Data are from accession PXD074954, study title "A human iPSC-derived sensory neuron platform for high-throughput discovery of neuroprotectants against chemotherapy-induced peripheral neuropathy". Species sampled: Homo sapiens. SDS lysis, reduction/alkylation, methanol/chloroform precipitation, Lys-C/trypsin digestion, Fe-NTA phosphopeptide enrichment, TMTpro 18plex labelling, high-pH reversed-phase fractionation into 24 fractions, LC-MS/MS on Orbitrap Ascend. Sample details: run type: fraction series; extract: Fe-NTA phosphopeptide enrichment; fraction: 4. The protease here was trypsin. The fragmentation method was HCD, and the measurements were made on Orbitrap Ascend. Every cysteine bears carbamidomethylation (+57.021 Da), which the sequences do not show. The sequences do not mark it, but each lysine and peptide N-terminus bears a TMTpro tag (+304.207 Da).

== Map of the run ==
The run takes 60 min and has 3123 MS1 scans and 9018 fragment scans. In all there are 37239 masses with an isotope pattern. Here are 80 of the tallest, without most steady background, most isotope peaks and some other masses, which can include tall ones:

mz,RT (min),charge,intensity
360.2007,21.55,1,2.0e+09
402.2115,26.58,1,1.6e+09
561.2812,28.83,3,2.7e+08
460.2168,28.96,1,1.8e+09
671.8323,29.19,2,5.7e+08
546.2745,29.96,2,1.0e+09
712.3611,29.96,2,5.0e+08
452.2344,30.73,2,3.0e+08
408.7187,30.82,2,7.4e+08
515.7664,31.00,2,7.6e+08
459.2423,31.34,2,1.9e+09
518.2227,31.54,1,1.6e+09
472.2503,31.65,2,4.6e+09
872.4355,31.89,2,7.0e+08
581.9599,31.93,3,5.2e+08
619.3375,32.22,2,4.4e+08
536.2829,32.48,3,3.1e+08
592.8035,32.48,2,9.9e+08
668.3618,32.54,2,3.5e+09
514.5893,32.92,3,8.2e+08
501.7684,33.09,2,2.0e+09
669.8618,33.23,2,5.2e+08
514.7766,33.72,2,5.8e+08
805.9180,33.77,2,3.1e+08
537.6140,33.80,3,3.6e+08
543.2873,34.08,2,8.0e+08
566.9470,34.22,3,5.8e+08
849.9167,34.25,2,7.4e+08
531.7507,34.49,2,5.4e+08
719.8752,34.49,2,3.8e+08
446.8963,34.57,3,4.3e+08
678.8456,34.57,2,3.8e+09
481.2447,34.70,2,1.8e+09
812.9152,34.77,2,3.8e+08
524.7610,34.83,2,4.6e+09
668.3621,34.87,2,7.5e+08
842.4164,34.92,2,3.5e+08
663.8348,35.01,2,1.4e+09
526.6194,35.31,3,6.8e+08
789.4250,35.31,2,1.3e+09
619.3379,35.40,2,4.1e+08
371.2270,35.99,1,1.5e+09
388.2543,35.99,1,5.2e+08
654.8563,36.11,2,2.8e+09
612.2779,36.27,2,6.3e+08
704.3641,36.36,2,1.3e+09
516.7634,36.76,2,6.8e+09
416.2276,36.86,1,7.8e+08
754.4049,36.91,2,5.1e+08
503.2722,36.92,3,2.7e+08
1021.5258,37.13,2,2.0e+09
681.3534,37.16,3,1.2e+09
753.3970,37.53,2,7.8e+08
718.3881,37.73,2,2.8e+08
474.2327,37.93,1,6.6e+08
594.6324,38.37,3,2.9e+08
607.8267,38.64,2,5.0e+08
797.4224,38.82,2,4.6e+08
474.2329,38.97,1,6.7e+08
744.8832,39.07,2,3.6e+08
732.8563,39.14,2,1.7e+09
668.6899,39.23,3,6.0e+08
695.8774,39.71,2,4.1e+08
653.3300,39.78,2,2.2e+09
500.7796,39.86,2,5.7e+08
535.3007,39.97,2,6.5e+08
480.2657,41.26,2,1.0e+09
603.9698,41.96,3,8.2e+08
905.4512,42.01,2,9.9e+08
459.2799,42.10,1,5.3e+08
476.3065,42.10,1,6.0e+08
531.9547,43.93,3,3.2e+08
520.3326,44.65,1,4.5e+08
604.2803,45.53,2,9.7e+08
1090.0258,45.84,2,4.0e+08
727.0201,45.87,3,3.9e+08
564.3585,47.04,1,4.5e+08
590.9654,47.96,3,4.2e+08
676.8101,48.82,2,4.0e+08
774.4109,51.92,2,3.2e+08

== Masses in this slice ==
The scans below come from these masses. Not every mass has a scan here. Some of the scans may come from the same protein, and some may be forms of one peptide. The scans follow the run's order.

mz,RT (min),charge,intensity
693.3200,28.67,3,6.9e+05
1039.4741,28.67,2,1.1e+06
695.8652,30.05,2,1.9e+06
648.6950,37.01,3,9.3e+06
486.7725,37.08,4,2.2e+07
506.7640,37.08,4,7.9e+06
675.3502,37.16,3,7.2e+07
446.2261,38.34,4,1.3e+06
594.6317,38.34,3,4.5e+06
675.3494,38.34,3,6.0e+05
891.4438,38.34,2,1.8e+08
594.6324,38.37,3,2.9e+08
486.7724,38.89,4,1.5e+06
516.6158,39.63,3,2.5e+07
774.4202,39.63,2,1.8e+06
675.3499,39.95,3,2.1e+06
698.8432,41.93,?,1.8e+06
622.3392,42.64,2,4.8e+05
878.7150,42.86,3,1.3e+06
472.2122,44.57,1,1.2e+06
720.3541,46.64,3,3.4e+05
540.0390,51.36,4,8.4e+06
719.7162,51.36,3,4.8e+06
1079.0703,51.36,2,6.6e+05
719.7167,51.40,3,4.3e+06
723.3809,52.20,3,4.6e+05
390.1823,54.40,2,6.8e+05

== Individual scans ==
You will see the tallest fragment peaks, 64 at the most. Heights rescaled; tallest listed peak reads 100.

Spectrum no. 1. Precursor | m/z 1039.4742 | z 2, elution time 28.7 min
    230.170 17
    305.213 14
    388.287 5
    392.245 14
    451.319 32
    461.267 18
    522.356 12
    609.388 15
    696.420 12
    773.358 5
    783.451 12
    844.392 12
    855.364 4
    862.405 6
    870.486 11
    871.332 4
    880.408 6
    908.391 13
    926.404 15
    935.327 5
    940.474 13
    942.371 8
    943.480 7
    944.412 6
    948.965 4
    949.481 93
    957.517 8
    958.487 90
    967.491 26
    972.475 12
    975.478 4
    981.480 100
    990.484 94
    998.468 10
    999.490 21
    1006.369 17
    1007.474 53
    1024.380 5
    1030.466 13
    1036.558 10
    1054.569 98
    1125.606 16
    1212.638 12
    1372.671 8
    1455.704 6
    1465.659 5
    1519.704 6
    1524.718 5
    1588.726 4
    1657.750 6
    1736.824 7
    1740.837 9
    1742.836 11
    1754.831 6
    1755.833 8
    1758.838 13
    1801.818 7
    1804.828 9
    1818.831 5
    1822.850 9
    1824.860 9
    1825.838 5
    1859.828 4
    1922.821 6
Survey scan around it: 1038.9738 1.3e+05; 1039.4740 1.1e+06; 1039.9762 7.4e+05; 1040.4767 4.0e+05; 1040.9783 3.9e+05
Peak assignments:
1054.569  y8
990.484  precursor-H3PO4(2+)
1007.474  precursor-CH4SO(2+)
451.319  y1
461.267  b2-H3PO4
1006.369  b6-H2O
1125.606  y9
926.404  b6-H3PO4
609.388  y3
305.213  tag ion
392.245  b1
1030.466  precursor-H2O(2+)
783.451  y5
1212.638  y10
522.356  y2
696.420  y4
870.486  y6
1036.558  y8-H2O
957.517  y7
1372.671  y11
1455.704  y12-CH4SO
1519.704  y12
935.327  b5-H2O
1024.380  b6
1588.726  y13-H3PO4
855.364  b5-H3PO4
Top candidate: SS(ph)M(ox)CSAPSSSSSAK - 98%
From: Protein MTSS 2 (MTSS2, Q765P7)

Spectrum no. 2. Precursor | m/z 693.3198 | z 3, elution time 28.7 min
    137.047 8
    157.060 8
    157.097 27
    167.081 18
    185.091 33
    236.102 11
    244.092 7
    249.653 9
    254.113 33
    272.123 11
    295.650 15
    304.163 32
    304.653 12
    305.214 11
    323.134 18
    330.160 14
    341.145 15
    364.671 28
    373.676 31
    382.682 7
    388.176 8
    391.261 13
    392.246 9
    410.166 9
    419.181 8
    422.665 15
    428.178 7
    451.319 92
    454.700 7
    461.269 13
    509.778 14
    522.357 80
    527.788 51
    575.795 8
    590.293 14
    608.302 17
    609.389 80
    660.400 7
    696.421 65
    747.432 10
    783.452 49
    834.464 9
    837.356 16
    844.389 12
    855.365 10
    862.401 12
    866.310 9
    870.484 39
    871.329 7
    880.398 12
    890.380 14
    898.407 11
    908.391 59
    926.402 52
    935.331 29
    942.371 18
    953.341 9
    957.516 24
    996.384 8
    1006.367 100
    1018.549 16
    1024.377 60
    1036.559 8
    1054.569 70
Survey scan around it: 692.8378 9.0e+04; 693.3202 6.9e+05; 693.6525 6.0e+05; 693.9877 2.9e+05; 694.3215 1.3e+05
Same neutral mass as scan 1, at another charge and at about the same time. Shared peaks include that scan's y1, y2, y3, y4, y5, y6, y7 and y8.
Peak assignments:
1006.367  b6-H2O
451.319  y1
609.389  y3
522.357  y2
1054.569  y8
696.421  y4
1024.377  b6
926.402  b6-H3PO4
527.788  y8(2+)
783.452  y5
870.484  y6
185.091  int. PS
254.113  int. PSS-H2O
935.331  b5-H2O
157.097  int. PS-CO
957.516  y7
167.081  int. PS-H2O
608.302  b3-H3PO4
461.269  b2-H3PO4
305.214  tag ion
272.123  int. PSS
855.365  b5-H3PO4
866.310  b4
953.341  b5
392.246  b1
1036.559  y8-H2O
996.384  a6
Top candidate: SS(ph)M(ox)CSAPSSSSSAK - 90%; else S(ph)SM(ox)CSAPSSSSSAK - 5%
Localization is not certain.
From: Protein MTSS 2 (MTSS2, Q765P7)

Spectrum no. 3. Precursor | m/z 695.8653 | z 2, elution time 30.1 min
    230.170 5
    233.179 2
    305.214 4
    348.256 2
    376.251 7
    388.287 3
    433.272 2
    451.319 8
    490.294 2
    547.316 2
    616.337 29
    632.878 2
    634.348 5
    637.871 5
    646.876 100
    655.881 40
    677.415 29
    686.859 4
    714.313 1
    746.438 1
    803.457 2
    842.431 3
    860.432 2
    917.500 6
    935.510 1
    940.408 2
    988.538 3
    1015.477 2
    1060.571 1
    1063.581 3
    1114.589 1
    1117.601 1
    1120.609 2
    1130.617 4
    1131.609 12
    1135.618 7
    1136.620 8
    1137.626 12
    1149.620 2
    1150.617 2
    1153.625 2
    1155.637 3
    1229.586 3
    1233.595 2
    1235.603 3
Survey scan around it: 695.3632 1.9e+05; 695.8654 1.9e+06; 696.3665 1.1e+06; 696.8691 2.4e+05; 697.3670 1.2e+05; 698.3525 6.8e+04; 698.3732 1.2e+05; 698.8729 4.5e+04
Peak assignments:
646.876  precursor-H3PO4(2+)
677.415  y3
616.337  b5-H3PO4
451.319  y1
376.251  b1
917.500  y7-H3PO4
305.214  tag ion
686.859  precursor-H2O(2+)
842.431  b7-H3PO4
433.272  b2
547.316  b4
490.294  b3
940.408  b7
348.256  a1
803.457  y5-H3PO4
1015.477  y7
746.438  y4-H3PO4
714.313  b5
Top candidate: AGGGS(ph)PEK - 99%
From: E3 ubiquitin-protein ligase CHIP (STUB1, Q9UNE7)

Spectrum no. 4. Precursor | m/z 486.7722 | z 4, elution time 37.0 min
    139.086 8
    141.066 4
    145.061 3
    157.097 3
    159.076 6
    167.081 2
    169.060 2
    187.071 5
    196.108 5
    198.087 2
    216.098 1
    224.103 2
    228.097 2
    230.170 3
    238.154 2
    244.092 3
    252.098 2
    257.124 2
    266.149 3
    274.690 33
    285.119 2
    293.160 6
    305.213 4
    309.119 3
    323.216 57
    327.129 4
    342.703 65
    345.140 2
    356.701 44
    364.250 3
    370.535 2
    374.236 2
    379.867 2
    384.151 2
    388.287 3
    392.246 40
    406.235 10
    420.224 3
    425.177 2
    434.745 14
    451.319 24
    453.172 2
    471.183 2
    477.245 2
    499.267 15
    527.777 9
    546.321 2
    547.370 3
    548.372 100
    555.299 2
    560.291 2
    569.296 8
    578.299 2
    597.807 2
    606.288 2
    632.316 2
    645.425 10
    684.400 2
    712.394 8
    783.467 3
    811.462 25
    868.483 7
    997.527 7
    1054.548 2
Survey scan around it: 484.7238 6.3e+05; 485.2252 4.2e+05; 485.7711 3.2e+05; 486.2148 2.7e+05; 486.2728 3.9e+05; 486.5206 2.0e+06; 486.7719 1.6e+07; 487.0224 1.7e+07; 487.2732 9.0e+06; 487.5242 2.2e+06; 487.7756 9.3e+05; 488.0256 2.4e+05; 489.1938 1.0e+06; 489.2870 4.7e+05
Peak assignments:
548.372  y2
323.216  y3(2+)
274.690  y2(2+)
451.319  y1
645.425  y3
712.394  b3
305.213  tag ion
684.400  a3
Top candidate: LT(ph)LTAVDGGSPPK - 50%; else LTLTAVDGGS(ph)PPK - 15%; else LT(ph)ITAVDGGSPPK - 10%; else LTLT(ph)AVDGGSPPK - 10%
From: Protocadherin beta-14 (PCDHB14, Q9Y5E9) (or a close relative)

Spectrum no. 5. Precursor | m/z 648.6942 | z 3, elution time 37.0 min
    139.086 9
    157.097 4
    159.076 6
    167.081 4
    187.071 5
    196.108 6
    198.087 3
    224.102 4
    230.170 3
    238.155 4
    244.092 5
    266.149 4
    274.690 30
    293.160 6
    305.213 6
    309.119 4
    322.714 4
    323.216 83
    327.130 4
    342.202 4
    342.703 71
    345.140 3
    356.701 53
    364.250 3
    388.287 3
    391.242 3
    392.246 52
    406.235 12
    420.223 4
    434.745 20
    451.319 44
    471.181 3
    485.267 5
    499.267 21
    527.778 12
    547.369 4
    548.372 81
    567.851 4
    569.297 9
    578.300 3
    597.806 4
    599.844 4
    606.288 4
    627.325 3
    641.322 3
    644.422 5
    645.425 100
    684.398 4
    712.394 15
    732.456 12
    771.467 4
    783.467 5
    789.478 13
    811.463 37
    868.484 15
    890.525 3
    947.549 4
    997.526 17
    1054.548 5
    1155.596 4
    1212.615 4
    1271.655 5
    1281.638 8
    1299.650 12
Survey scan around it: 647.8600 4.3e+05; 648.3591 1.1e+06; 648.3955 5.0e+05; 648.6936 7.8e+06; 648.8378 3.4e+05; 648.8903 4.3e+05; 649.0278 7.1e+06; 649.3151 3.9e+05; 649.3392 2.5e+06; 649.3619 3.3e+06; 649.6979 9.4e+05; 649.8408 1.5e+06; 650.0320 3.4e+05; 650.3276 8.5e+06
Peak assignments:
645.425  y3
323.216  y3(2+)
548.372  y2
451.319  y1
274.690  y2(2+)
712.394  b3
789.478  y5
732.456  y4
1299.650  b10
1281.638  b10-H2O
305.213  tag ion
1271.655  a10
1212.615  b9
684.398  a3
771.467  y5-H2O
1155.596  b8
Top candidate: LT(ph)LTAVDGGSPPK - 60%; else LTLT(ph)AVDGGSPPK - 20%; else LT(ph)ITAVDGGSPPK - 15%
From: Protocadherin beta-14 (PCDHB14, Q9Y5E9) (or a close relative)

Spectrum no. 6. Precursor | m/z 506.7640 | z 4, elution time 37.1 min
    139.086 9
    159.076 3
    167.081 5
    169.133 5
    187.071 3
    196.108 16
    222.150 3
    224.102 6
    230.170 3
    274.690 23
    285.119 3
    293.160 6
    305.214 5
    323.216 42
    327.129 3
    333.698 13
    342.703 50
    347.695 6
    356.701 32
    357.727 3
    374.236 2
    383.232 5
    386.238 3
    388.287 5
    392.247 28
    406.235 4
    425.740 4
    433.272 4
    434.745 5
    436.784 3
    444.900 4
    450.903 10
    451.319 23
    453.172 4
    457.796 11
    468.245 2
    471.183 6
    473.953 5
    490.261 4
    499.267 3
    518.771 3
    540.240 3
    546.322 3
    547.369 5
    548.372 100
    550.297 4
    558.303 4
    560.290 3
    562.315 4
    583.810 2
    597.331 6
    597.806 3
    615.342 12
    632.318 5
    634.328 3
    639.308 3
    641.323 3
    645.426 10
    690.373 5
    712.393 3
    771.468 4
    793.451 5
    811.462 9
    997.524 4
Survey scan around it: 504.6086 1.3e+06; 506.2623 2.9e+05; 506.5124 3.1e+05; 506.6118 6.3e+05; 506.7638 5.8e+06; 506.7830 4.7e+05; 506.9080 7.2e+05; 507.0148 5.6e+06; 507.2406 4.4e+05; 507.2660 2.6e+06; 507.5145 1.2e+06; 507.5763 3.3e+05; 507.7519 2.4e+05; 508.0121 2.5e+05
Peak assignments:
548.372  y2
323.216  y3(2+)
451.319  y1
274.690  y2(2+)
645.426  y3
305.214  tag ion
771.468  y5-H3PO4
386.238  y5-H3PO4(2+)
357.727  y4-H3PO4(2+)
712.393  b3
Top candidate: LT(ph)LTAVDGGS(ph)PPK - 70%; else LTLT(ph)AVDGGS(ph)PPK - 15%; else LT(ph)LT(ph)AVDGGSPPK - 5%
Localization is not certain.
From: Protocadherin beta-14 (PCDHB14, Q9Y5E9) (or a close relative)

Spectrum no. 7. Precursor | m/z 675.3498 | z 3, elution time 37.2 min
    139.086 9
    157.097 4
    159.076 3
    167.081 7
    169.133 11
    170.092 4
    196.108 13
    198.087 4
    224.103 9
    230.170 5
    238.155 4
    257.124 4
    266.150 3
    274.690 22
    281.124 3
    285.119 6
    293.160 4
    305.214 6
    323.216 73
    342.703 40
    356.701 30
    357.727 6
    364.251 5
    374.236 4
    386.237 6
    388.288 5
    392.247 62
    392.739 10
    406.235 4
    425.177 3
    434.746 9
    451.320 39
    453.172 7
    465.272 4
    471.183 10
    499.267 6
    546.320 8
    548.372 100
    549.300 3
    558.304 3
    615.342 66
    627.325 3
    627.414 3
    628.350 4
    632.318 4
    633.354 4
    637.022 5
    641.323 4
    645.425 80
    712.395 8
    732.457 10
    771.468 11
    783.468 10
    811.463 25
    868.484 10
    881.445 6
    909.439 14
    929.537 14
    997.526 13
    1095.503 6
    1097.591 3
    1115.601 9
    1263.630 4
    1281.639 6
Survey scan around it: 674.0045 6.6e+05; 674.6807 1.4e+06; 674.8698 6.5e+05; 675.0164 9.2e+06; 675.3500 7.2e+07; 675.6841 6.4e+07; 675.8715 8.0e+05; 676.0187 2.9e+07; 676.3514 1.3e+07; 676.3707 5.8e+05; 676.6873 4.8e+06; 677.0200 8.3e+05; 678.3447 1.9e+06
Peak assignments:
548.372  y2
645.425  y3
323.216  y3(2+)
451.320  y1
274.690  y2(2+)
909.439  y6-NH3
771.468  y5-H3PO4
712.395  b3
305.214  tag ion
386.237  y5-H3PO4(2+)
1281.639  b10-H3PO4
357.727  y4-H3PO4(2+)
627.414  y3-H2O
Top candidate: LT(ph)LTAVDGGS(ph)PPK - 50%; else LT(ph)LT(ph)AVDGGSPPK - 30%; else LTLT(ph)AVDGGS(ph)PPK - 10%; else LT(ph)IT(ph)AVDGGSPPK - 5%
From: Protocadherin beta-14 (PCDHB14, Q9Y5E9) (or a close relative)

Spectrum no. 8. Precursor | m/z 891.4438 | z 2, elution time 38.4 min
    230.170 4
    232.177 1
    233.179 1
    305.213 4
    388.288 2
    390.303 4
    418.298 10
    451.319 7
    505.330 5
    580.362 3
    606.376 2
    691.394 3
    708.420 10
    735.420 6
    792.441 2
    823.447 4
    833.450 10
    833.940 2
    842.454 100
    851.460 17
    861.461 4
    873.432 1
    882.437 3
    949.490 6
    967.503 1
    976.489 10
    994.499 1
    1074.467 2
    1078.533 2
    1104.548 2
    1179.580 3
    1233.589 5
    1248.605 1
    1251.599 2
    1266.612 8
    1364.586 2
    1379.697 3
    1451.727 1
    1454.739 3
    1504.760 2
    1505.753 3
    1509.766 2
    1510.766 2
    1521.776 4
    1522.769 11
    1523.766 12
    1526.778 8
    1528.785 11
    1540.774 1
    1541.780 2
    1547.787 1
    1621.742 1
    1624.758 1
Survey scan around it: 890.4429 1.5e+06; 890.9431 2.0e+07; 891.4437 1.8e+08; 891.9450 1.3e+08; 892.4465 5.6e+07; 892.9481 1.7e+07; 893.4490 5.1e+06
Peak assignments:
842.454  precursor-H3PO4(2+)
418.298  b1
976.489  b7-H3PO4
708.420  y3
1266.612  y9-H3PO4
451.319  y1
949.490  y6-H3PO4
735.420  b4
1233.589  b9-H3PO4
505.330  b2
305.213  tag ion
861.461  b6-H3PO4
390.303  a1
823.447  y4
580.362  y2
1179.580  y8-H3PO4
882.437  precursor-H2O(2+)
691.394  y3-NH3
1078.533  y7-H3PO4
1364.586  y9
1104.548  b8-H3PO4
1074.467  b7
606.376  b3
792.441  b5
Top candidate: LSTEGS(ph)DQEK - 99%
From: Peptidyl-glycine alpha-amidating monooxygenase (PAM, P19021)

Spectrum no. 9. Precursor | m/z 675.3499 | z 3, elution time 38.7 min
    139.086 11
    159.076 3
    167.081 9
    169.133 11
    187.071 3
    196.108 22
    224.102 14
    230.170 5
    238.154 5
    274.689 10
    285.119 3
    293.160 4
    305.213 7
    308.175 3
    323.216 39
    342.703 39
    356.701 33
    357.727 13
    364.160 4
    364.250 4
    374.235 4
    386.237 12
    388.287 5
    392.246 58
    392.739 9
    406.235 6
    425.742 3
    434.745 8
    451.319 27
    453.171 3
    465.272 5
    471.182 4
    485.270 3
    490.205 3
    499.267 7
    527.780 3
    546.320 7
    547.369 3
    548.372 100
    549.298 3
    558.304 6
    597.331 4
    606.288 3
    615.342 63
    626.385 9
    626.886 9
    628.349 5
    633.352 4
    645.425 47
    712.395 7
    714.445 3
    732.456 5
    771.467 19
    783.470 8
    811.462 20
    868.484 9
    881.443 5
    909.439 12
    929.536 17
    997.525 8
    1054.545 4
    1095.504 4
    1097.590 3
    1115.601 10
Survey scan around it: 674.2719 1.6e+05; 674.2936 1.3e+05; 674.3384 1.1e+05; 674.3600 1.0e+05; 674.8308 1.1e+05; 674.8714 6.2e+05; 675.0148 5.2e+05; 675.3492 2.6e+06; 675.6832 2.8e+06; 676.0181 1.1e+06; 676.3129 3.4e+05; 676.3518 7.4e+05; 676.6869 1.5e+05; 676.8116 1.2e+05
Peak assignments:
548.372  y2
645.425  y3
323.216  y3(2+)
451.319  y1
771.467  y5-H3PO4
357.727  y4-H3PO4(2+)
909.439  y6-NH3
386.237  y5-H3PO4(2+)
274.689  y2(2+)
305.213  tag ion
712.395  b3
714.445  y4-H3PO4
Top candidate: LT(ph)LTAVDGGS(ph)PPK - 65%; else LTLT(ph)AVDGGS(ph)PPK - 15%; else LT(ph)LT(ph)AVDGGSPPK - 10%
Localization is not certain.
From: Protocadherin beta-14 (PCDHB14, Q9Y5E9) (or a close relative)

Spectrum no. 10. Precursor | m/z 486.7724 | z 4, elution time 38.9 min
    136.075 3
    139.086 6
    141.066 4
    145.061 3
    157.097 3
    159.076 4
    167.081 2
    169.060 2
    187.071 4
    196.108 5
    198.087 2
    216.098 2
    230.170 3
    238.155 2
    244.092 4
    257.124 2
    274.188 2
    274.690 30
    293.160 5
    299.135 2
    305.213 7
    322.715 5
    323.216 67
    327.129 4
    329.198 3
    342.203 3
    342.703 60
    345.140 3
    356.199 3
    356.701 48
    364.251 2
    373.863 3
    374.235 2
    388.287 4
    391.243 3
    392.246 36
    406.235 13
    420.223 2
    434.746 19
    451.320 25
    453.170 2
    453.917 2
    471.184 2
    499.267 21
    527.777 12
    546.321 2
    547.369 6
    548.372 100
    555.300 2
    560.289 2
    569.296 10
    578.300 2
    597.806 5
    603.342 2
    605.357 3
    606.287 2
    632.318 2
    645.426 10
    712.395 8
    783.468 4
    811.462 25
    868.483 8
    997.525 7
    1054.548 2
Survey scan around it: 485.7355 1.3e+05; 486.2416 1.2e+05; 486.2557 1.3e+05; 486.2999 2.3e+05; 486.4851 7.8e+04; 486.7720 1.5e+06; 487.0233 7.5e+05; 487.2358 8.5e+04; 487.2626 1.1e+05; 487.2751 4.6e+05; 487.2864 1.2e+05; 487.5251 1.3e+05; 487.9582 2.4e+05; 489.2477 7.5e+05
Peak assignments:
548.372  y2
323.216  y3(2+)
274.690  y2(2+)
451.320  y1
645.426  y3
712.395  b3
305.213  tag ion
299.135  int. GGSP
Top candidate: LT(ph)LTAVDGGSPPK - 55%; else LT(ph)ITAVDGGSPPK - 15%; else LTLT(ph)AVDGGSPPK - 10%; else LTLTAVDGGS(ph)PPK - 10%
From: Protocadherin beta-14 (PCDHB14, Q9Y5E9) (or a close relative)

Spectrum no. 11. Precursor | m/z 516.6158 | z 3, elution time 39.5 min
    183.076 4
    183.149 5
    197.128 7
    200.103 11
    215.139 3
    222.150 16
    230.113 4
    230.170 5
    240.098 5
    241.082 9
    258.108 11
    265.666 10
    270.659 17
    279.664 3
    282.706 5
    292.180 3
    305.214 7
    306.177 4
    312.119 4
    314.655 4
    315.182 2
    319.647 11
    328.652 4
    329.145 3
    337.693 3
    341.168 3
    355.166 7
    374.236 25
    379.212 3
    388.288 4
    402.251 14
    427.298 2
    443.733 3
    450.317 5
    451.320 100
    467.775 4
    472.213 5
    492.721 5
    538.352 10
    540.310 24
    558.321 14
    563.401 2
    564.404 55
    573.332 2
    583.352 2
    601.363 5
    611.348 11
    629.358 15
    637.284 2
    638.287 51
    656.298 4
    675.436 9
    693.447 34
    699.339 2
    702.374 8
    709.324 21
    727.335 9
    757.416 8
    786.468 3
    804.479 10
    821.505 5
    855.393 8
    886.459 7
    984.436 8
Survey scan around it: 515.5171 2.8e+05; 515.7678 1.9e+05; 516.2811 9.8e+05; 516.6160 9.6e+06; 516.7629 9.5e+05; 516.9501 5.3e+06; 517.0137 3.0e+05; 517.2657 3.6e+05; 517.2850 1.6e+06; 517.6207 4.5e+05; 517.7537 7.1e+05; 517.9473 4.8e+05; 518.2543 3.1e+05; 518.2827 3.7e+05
Peak assignments:
451.320  y1
564.404  y2
638.287  b3-H2O
693.447  y3
709.324  b4-H2O
629.358  b4-H3PO4
402.251  y4-H2O(2+)
558.321  b3-H3PO4
258.108  int. QE
200.103  int. AQ
804.479  y4-NH3
727.335  b4
675.436  y3-H2O
757.416  b5-H3PO4
855.393  b5
984.436  b6
886.459  b6-H3PO4
305.214  tag ion
240.098  int. QE-H2O
282.706  y2(2+)
821.505  y4
472.213  b1
656.298  b3
230.113  int. QE-CO
329.145  int. AQE
699.339  a4
Top candidate: S(ph)PSAQELK - 99%
From: E3 ubiquitin-protein ligase CHIP (STUB1, Q9UNE7) (or a close relative)

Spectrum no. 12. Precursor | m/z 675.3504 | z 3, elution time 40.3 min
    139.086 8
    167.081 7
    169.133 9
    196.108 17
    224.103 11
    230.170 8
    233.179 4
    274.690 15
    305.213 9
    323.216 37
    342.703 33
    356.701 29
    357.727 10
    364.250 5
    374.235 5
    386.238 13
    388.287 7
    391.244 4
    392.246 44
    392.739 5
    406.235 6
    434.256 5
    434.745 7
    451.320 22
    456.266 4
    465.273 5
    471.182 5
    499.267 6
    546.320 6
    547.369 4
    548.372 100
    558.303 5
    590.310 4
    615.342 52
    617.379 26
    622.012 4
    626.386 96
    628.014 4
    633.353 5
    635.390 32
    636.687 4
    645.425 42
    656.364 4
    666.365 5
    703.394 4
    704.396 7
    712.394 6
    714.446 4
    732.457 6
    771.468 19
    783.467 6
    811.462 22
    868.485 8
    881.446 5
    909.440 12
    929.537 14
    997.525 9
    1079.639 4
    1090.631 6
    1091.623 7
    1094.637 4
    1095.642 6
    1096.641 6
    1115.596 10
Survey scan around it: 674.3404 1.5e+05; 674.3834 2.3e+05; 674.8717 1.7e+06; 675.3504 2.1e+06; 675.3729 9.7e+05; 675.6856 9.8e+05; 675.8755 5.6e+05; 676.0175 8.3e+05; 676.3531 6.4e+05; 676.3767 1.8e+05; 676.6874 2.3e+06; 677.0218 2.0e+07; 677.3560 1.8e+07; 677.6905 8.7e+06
Peak assignments:
548.372  y2
645.425  y3
323.216  y3(2+)
451.320  y1
771.468  y5-H3PO4
274.690  y2(2+)
386.238  y5-H3PO4(2+)
909.440  y6-NH3
357.727  y4-H3PO4(2+)
305.213  tag ion
712.394  b3
714.446  y4-H3PO4
Top candidate: LT(ph)LTAVDGGS(ph)PPK - 50%; else LTLT(ph)AVDGGS(ph)PPK - 25%; else LT(ph)ITAVDGGS(ph)PPK - 10%; else LT(ph)LT(ph)AVDGGSPPK - 10%
From: Protocadherin beta-14 (PCDHB14, Q9Y5E9) (or a close relative)

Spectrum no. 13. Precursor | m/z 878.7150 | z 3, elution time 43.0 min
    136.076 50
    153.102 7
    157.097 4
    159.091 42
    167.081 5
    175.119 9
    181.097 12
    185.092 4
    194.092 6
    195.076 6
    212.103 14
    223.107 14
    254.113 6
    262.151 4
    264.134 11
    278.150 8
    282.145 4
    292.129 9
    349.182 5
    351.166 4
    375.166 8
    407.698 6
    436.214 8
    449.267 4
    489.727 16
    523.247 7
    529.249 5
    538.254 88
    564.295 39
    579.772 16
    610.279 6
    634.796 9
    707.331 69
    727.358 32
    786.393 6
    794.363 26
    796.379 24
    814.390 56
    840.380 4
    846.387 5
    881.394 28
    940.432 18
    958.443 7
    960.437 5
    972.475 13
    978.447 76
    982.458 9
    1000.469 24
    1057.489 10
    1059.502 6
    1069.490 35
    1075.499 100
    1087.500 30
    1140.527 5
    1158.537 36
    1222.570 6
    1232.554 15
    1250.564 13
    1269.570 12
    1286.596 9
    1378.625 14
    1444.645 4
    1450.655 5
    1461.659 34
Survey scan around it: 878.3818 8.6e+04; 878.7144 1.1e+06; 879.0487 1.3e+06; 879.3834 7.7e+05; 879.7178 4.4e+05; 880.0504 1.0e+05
Peak assignments:
1075.499  y11
538.254  y11(2+)
978.447  y10
707.331  y7
814.390  b5
136.076  Y immonium
159.091  W immonium
564.295  b3
1158.537  y12-H3PO4
1069.490  b7-H2O
1461.659  b10-H3PO4
727.358  b4
1087.500  b7
881.394  y9
794.363  y8
1000.469  b6
796.379  b5-H2O
489.727  y10(2+)
579.772  y12-H3PO4(2+)
1232.554  b8-H2O
1378.625  b9
972.475  a6
1250.564  b8
264.134  int. YQ-CO
1057.489  y11-H2O
982.458  b6-H2O
292.129  int. YQ
1286.596  y13-H3PO4
175.119  y1
436.214  y4
523.247  y5
1059.502  a7
786.393  a5
1222.570  a8
610.279  y6
960.437  y10-H2O
349.182  y3
167.081  int. PS-H2O
529.249  y11-H2O(2+)
185.092  int. PS
282.145  int. PPS
157.097  int. PS-CO
449.267  b2
262.151  y2
Top candidate: GSDYSWSYQT(ph)PPSSPSSSSSR - 99%
From: Protein MTSS 2 (MTSS2, Q765P7)

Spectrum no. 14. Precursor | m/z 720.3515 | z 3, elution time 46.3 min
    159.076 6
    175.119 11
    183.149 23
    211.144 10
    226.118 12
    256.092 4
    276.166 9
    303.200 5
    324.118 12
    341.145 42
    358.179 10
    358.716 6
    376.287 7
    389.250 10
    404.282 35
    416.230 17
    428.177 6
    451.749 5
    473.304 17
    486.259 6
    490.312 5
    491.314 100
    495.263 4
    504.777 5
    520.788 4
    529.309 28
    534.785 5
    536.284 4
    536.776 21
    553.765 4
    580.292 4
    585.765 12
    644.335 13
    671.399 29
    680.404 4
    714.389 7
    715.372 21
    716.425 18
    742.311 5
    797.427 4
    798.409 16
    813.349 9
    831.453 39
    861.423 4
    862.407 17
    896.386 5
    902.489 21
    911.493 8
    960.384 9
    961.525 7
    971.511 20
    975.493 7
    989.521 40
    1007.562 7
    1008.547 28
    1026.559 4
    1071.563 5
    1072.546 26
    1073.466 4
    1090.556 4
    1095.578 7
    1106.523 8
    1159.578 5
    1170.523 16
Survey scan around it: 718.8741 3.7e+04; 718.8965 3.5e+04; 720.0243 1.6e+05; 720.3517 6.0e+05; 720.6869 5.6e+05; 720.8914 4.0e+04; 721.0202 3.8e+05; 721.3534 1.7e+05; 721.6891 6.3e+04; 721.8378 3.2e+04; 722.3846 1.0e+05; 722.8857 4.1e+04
Peak assignments: no ion series assigned
Top candidate: unassigned

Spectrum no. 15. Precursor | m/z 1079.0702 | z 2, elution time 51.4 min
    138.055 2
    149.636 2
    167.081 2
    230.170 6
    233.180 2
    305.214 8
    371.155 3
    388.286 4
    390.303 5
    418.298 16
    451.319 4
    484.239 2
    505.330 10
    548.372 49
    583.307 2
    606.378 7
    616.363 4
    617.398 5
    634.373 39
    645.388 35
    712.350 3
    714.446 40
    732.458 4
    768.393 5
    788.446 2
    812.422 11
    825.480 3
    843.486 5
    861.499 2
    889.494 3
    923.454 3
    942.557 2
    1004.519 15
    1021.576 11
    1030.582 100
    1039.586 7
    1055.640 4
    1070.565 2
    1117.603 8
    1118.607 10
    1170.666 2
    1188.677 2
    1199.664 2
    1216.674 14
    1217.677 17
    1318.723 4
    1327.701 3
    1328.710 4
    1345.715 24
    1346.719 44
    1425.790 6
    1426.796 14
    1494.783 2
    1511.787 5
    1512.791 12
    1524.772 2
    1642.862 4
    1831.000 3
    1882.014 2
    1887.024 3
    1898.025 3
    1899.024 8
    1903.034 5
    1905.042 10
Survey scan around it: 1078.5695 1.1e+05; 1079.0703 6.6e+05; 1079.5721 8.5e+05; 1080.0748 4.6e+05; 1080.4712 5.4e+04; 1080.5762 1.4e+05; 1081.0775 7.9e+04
Peak assignments:
548.372  y2
714.446  y4-H3PO4
634.373  b3
1345.715  b10
1217.677  b9 isotope
418.298  b1
1004.519  b7
1216.674  b9
812.422  y4
1118.607  b8 isotope
505.330  b2
1117.603  b8
305.214  tag ion
606.378  a3
1425.790  y11-H3PO4
843.486  y5-H3PO4
390.303  a1
617.398  y3-H3PO4
1511.787  b12-H3PO4
1328.710  b10-H2O isotope
616.363  b3-H2O
1055.640  y7-H3PO4
451.319  y1
1327.701  b10-H2O
889.494  b6
923.454  y5-H2O
371.155  int. SEPG
788.446  b5
942.557  y6-H3PO4
1070.565  precursor-NH3(2+)
1188.677  a9
583.307  int. PGTDLV
1170.666  y8-H3PO4
861.499  a6
484.239  int. PGTDL
Top candidate: LSEPGTDLVEPS(ph)PK - 99%
From: PDZ domain-containing protein 8 (PDZD8, Q8NEN9)

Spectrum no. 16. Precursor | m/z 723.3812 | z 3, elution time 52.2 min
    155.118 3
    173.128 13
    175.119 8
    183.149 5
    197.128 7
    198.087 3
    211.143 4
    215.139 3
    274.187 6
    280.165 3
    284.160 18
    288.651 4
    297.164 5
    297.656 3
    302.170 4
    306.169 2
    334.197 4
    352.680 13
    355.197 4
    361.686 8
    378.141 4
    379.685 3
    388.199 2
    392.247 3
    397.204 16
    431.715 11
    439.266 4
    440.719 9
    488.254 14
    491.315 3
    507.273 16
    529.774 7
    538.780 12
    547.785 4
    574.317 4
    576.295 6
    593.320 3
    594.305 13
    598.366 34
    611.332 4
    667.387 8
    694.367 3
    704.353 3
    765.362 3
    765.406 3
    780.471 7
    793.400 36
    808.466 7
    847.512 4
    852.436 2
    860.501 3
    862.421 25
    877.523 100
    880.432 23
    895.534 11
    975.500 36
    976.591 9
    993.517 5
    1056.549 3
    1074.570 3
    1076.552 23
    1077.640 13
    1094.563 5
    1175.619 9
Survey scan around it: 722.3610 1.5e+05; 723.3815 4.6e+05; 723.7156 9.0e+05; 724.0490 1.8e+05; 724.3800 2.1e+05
Peak assignments:
877.523  y8-H3PO4
975.500  y8
793.400  b5
598.366  y5
862.421  b6-H2O
1076.552  b8-H2O
880.432  b6
284.160  int. SLT-H2O
507.273  b2
488.254  y8(2+)
1077.640  y10-H3PO4
594.305  b3
976.591  y9-H3PO4
1175.619  y10
667.387  y6-H3PO4
175.119  y1
197.128  int. VP
780.471  y7-H3PO4
576.295  b3-H2O
274.187  y2
183.149  int. PL-CO
1094.563  b8
993.517  b7
439.266  y8-H3PO4(2+)
334.197  y6-H3PO4(2+)
378.141  int. PLS(ph)
302.170  int. SLT
211.143  int. PL
1074.570  y9
765.406  a5
704.353  b4-H2O
392.247  b1
215.139  int. LT
765.362  y6
1056.549  y9-H2O
852.436  a6
Top candidate: SDSQASLTVPLS(ph)PQVVR - 99%
From: Guanine nucleotide exchange protein SMCR8 (SMCR8, Q8TEV9)

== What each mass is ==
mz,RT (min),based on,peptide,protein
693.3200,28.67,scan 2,SS(ph)M(ox)CSAPSSSSSAK (site uncertain),MTSS2
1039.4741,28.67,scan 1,SS(ph)M(ox)CSAPSSSSSAK,MTSS2
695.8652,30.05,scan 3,AGGGS(ph)PEK,STUB1
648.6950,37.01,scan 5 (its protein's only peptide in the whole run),LT(ph)LTAVDGGSPPK (site uncertain),PCDHB14 (or a close relative) (rests on one peptide)
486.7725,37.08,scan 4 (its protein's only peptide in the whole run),LT(ph)LTAVDGGSPPK (site uncertain),PCDHB14 (or a close relative) (rests on one peptide)
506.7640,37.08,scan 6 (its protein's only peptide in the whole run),LT(ph)LTAVDGGS(ph)PPK (site uncertain),PCDHB14 (or a close relative) (rests on one peptide)
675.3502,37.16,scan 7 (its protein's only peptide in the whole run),LT(ph)LTAVDGGS(ph)PPK (site uncertain),PCDHB14 (or a close relative) (rests on one peptide)
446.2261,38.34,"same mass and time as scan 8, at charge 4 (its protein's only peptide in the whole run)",LSTEGS(ph)DQEK,PAM (rests on one peptide)
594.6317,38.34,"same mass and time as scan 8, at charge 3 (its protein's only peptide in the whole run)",LSTEGS(ph)DQEK,PAM (rests on one peptide)
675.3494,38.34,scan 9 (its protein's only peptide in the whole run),LT(ph)LTAVDGGS(ph)PPK (site uncertain),PCDHB14 (or a close relative) (rests on one peptide)
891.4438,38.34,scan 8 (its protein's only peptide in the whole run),LSTEGS(ph)DQEK,PAM (rests on one peptide)
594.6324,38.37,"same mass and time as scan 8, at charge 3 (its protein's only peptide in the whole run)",LSTEGS(ph)DQEK,PAM (rests on one peptide)
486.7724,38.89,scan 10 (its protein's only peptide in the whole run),LT(ph)LTAVDGGSPPK (site uncertain),PCDHB14 (or a close relative) (rests on one peptide)
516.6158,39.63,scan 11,S(ph)PSAQELK,STUB1 (or a close relative)
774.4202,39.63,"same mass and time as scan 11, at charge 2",S(ph)PSAQELK,STUB1 (or a close relative)
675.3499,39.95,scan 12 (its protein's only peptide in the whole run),LT(ph)LTAVDGGS(ph)PPK (site uncertain),PCDHB14 (or a close relative) (rests on one peptide)
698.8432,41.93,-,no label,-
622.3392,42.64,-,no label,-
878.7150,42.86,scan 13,GSDYSWSYQT(ph)PPSSPSSSSSR,MTSS2
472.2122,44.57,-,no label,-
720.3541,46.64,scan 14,no label,-
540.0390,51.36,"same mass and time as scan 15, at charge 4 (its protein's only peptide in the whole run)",LSEPGTDLVEPS(ph)PK,PDZD8 (rests on one peptide)
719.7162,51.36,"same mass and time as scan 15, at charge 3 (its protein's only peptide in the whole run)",LSEPGTDLVEPS(ph)PK,PDZD8 (rests on one peptide)
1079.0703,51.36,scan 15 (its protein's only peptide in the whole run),LSEPGTDLVEPS(ph)PK,PDZD8 (rests on one peptide)
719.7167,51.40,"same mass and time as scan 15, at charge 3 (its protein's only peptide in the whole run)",LSEPGTDLVEPS(ph)PK,PDZD8 (rests on one peptide)
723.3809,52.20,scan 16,SDSQASLTVPLS(ph)PQVVR,SMCR8
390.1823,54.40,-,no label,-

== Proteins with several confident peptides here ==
- Scans 1, 2 and 13: 2 peptides of Protein MTSS 2 (MTSS2, Q765P7). These scans cover residues 251-271 and 273-286 of its 747 residues.
- Scans 3 and 11: 2 peptides of E3 ubiquitin-protein ligase CHIP (STUB1, Q9UNE7). These scans cover residues 15-30 of its 303 residues. 1 of the peptides could also come from a close relative.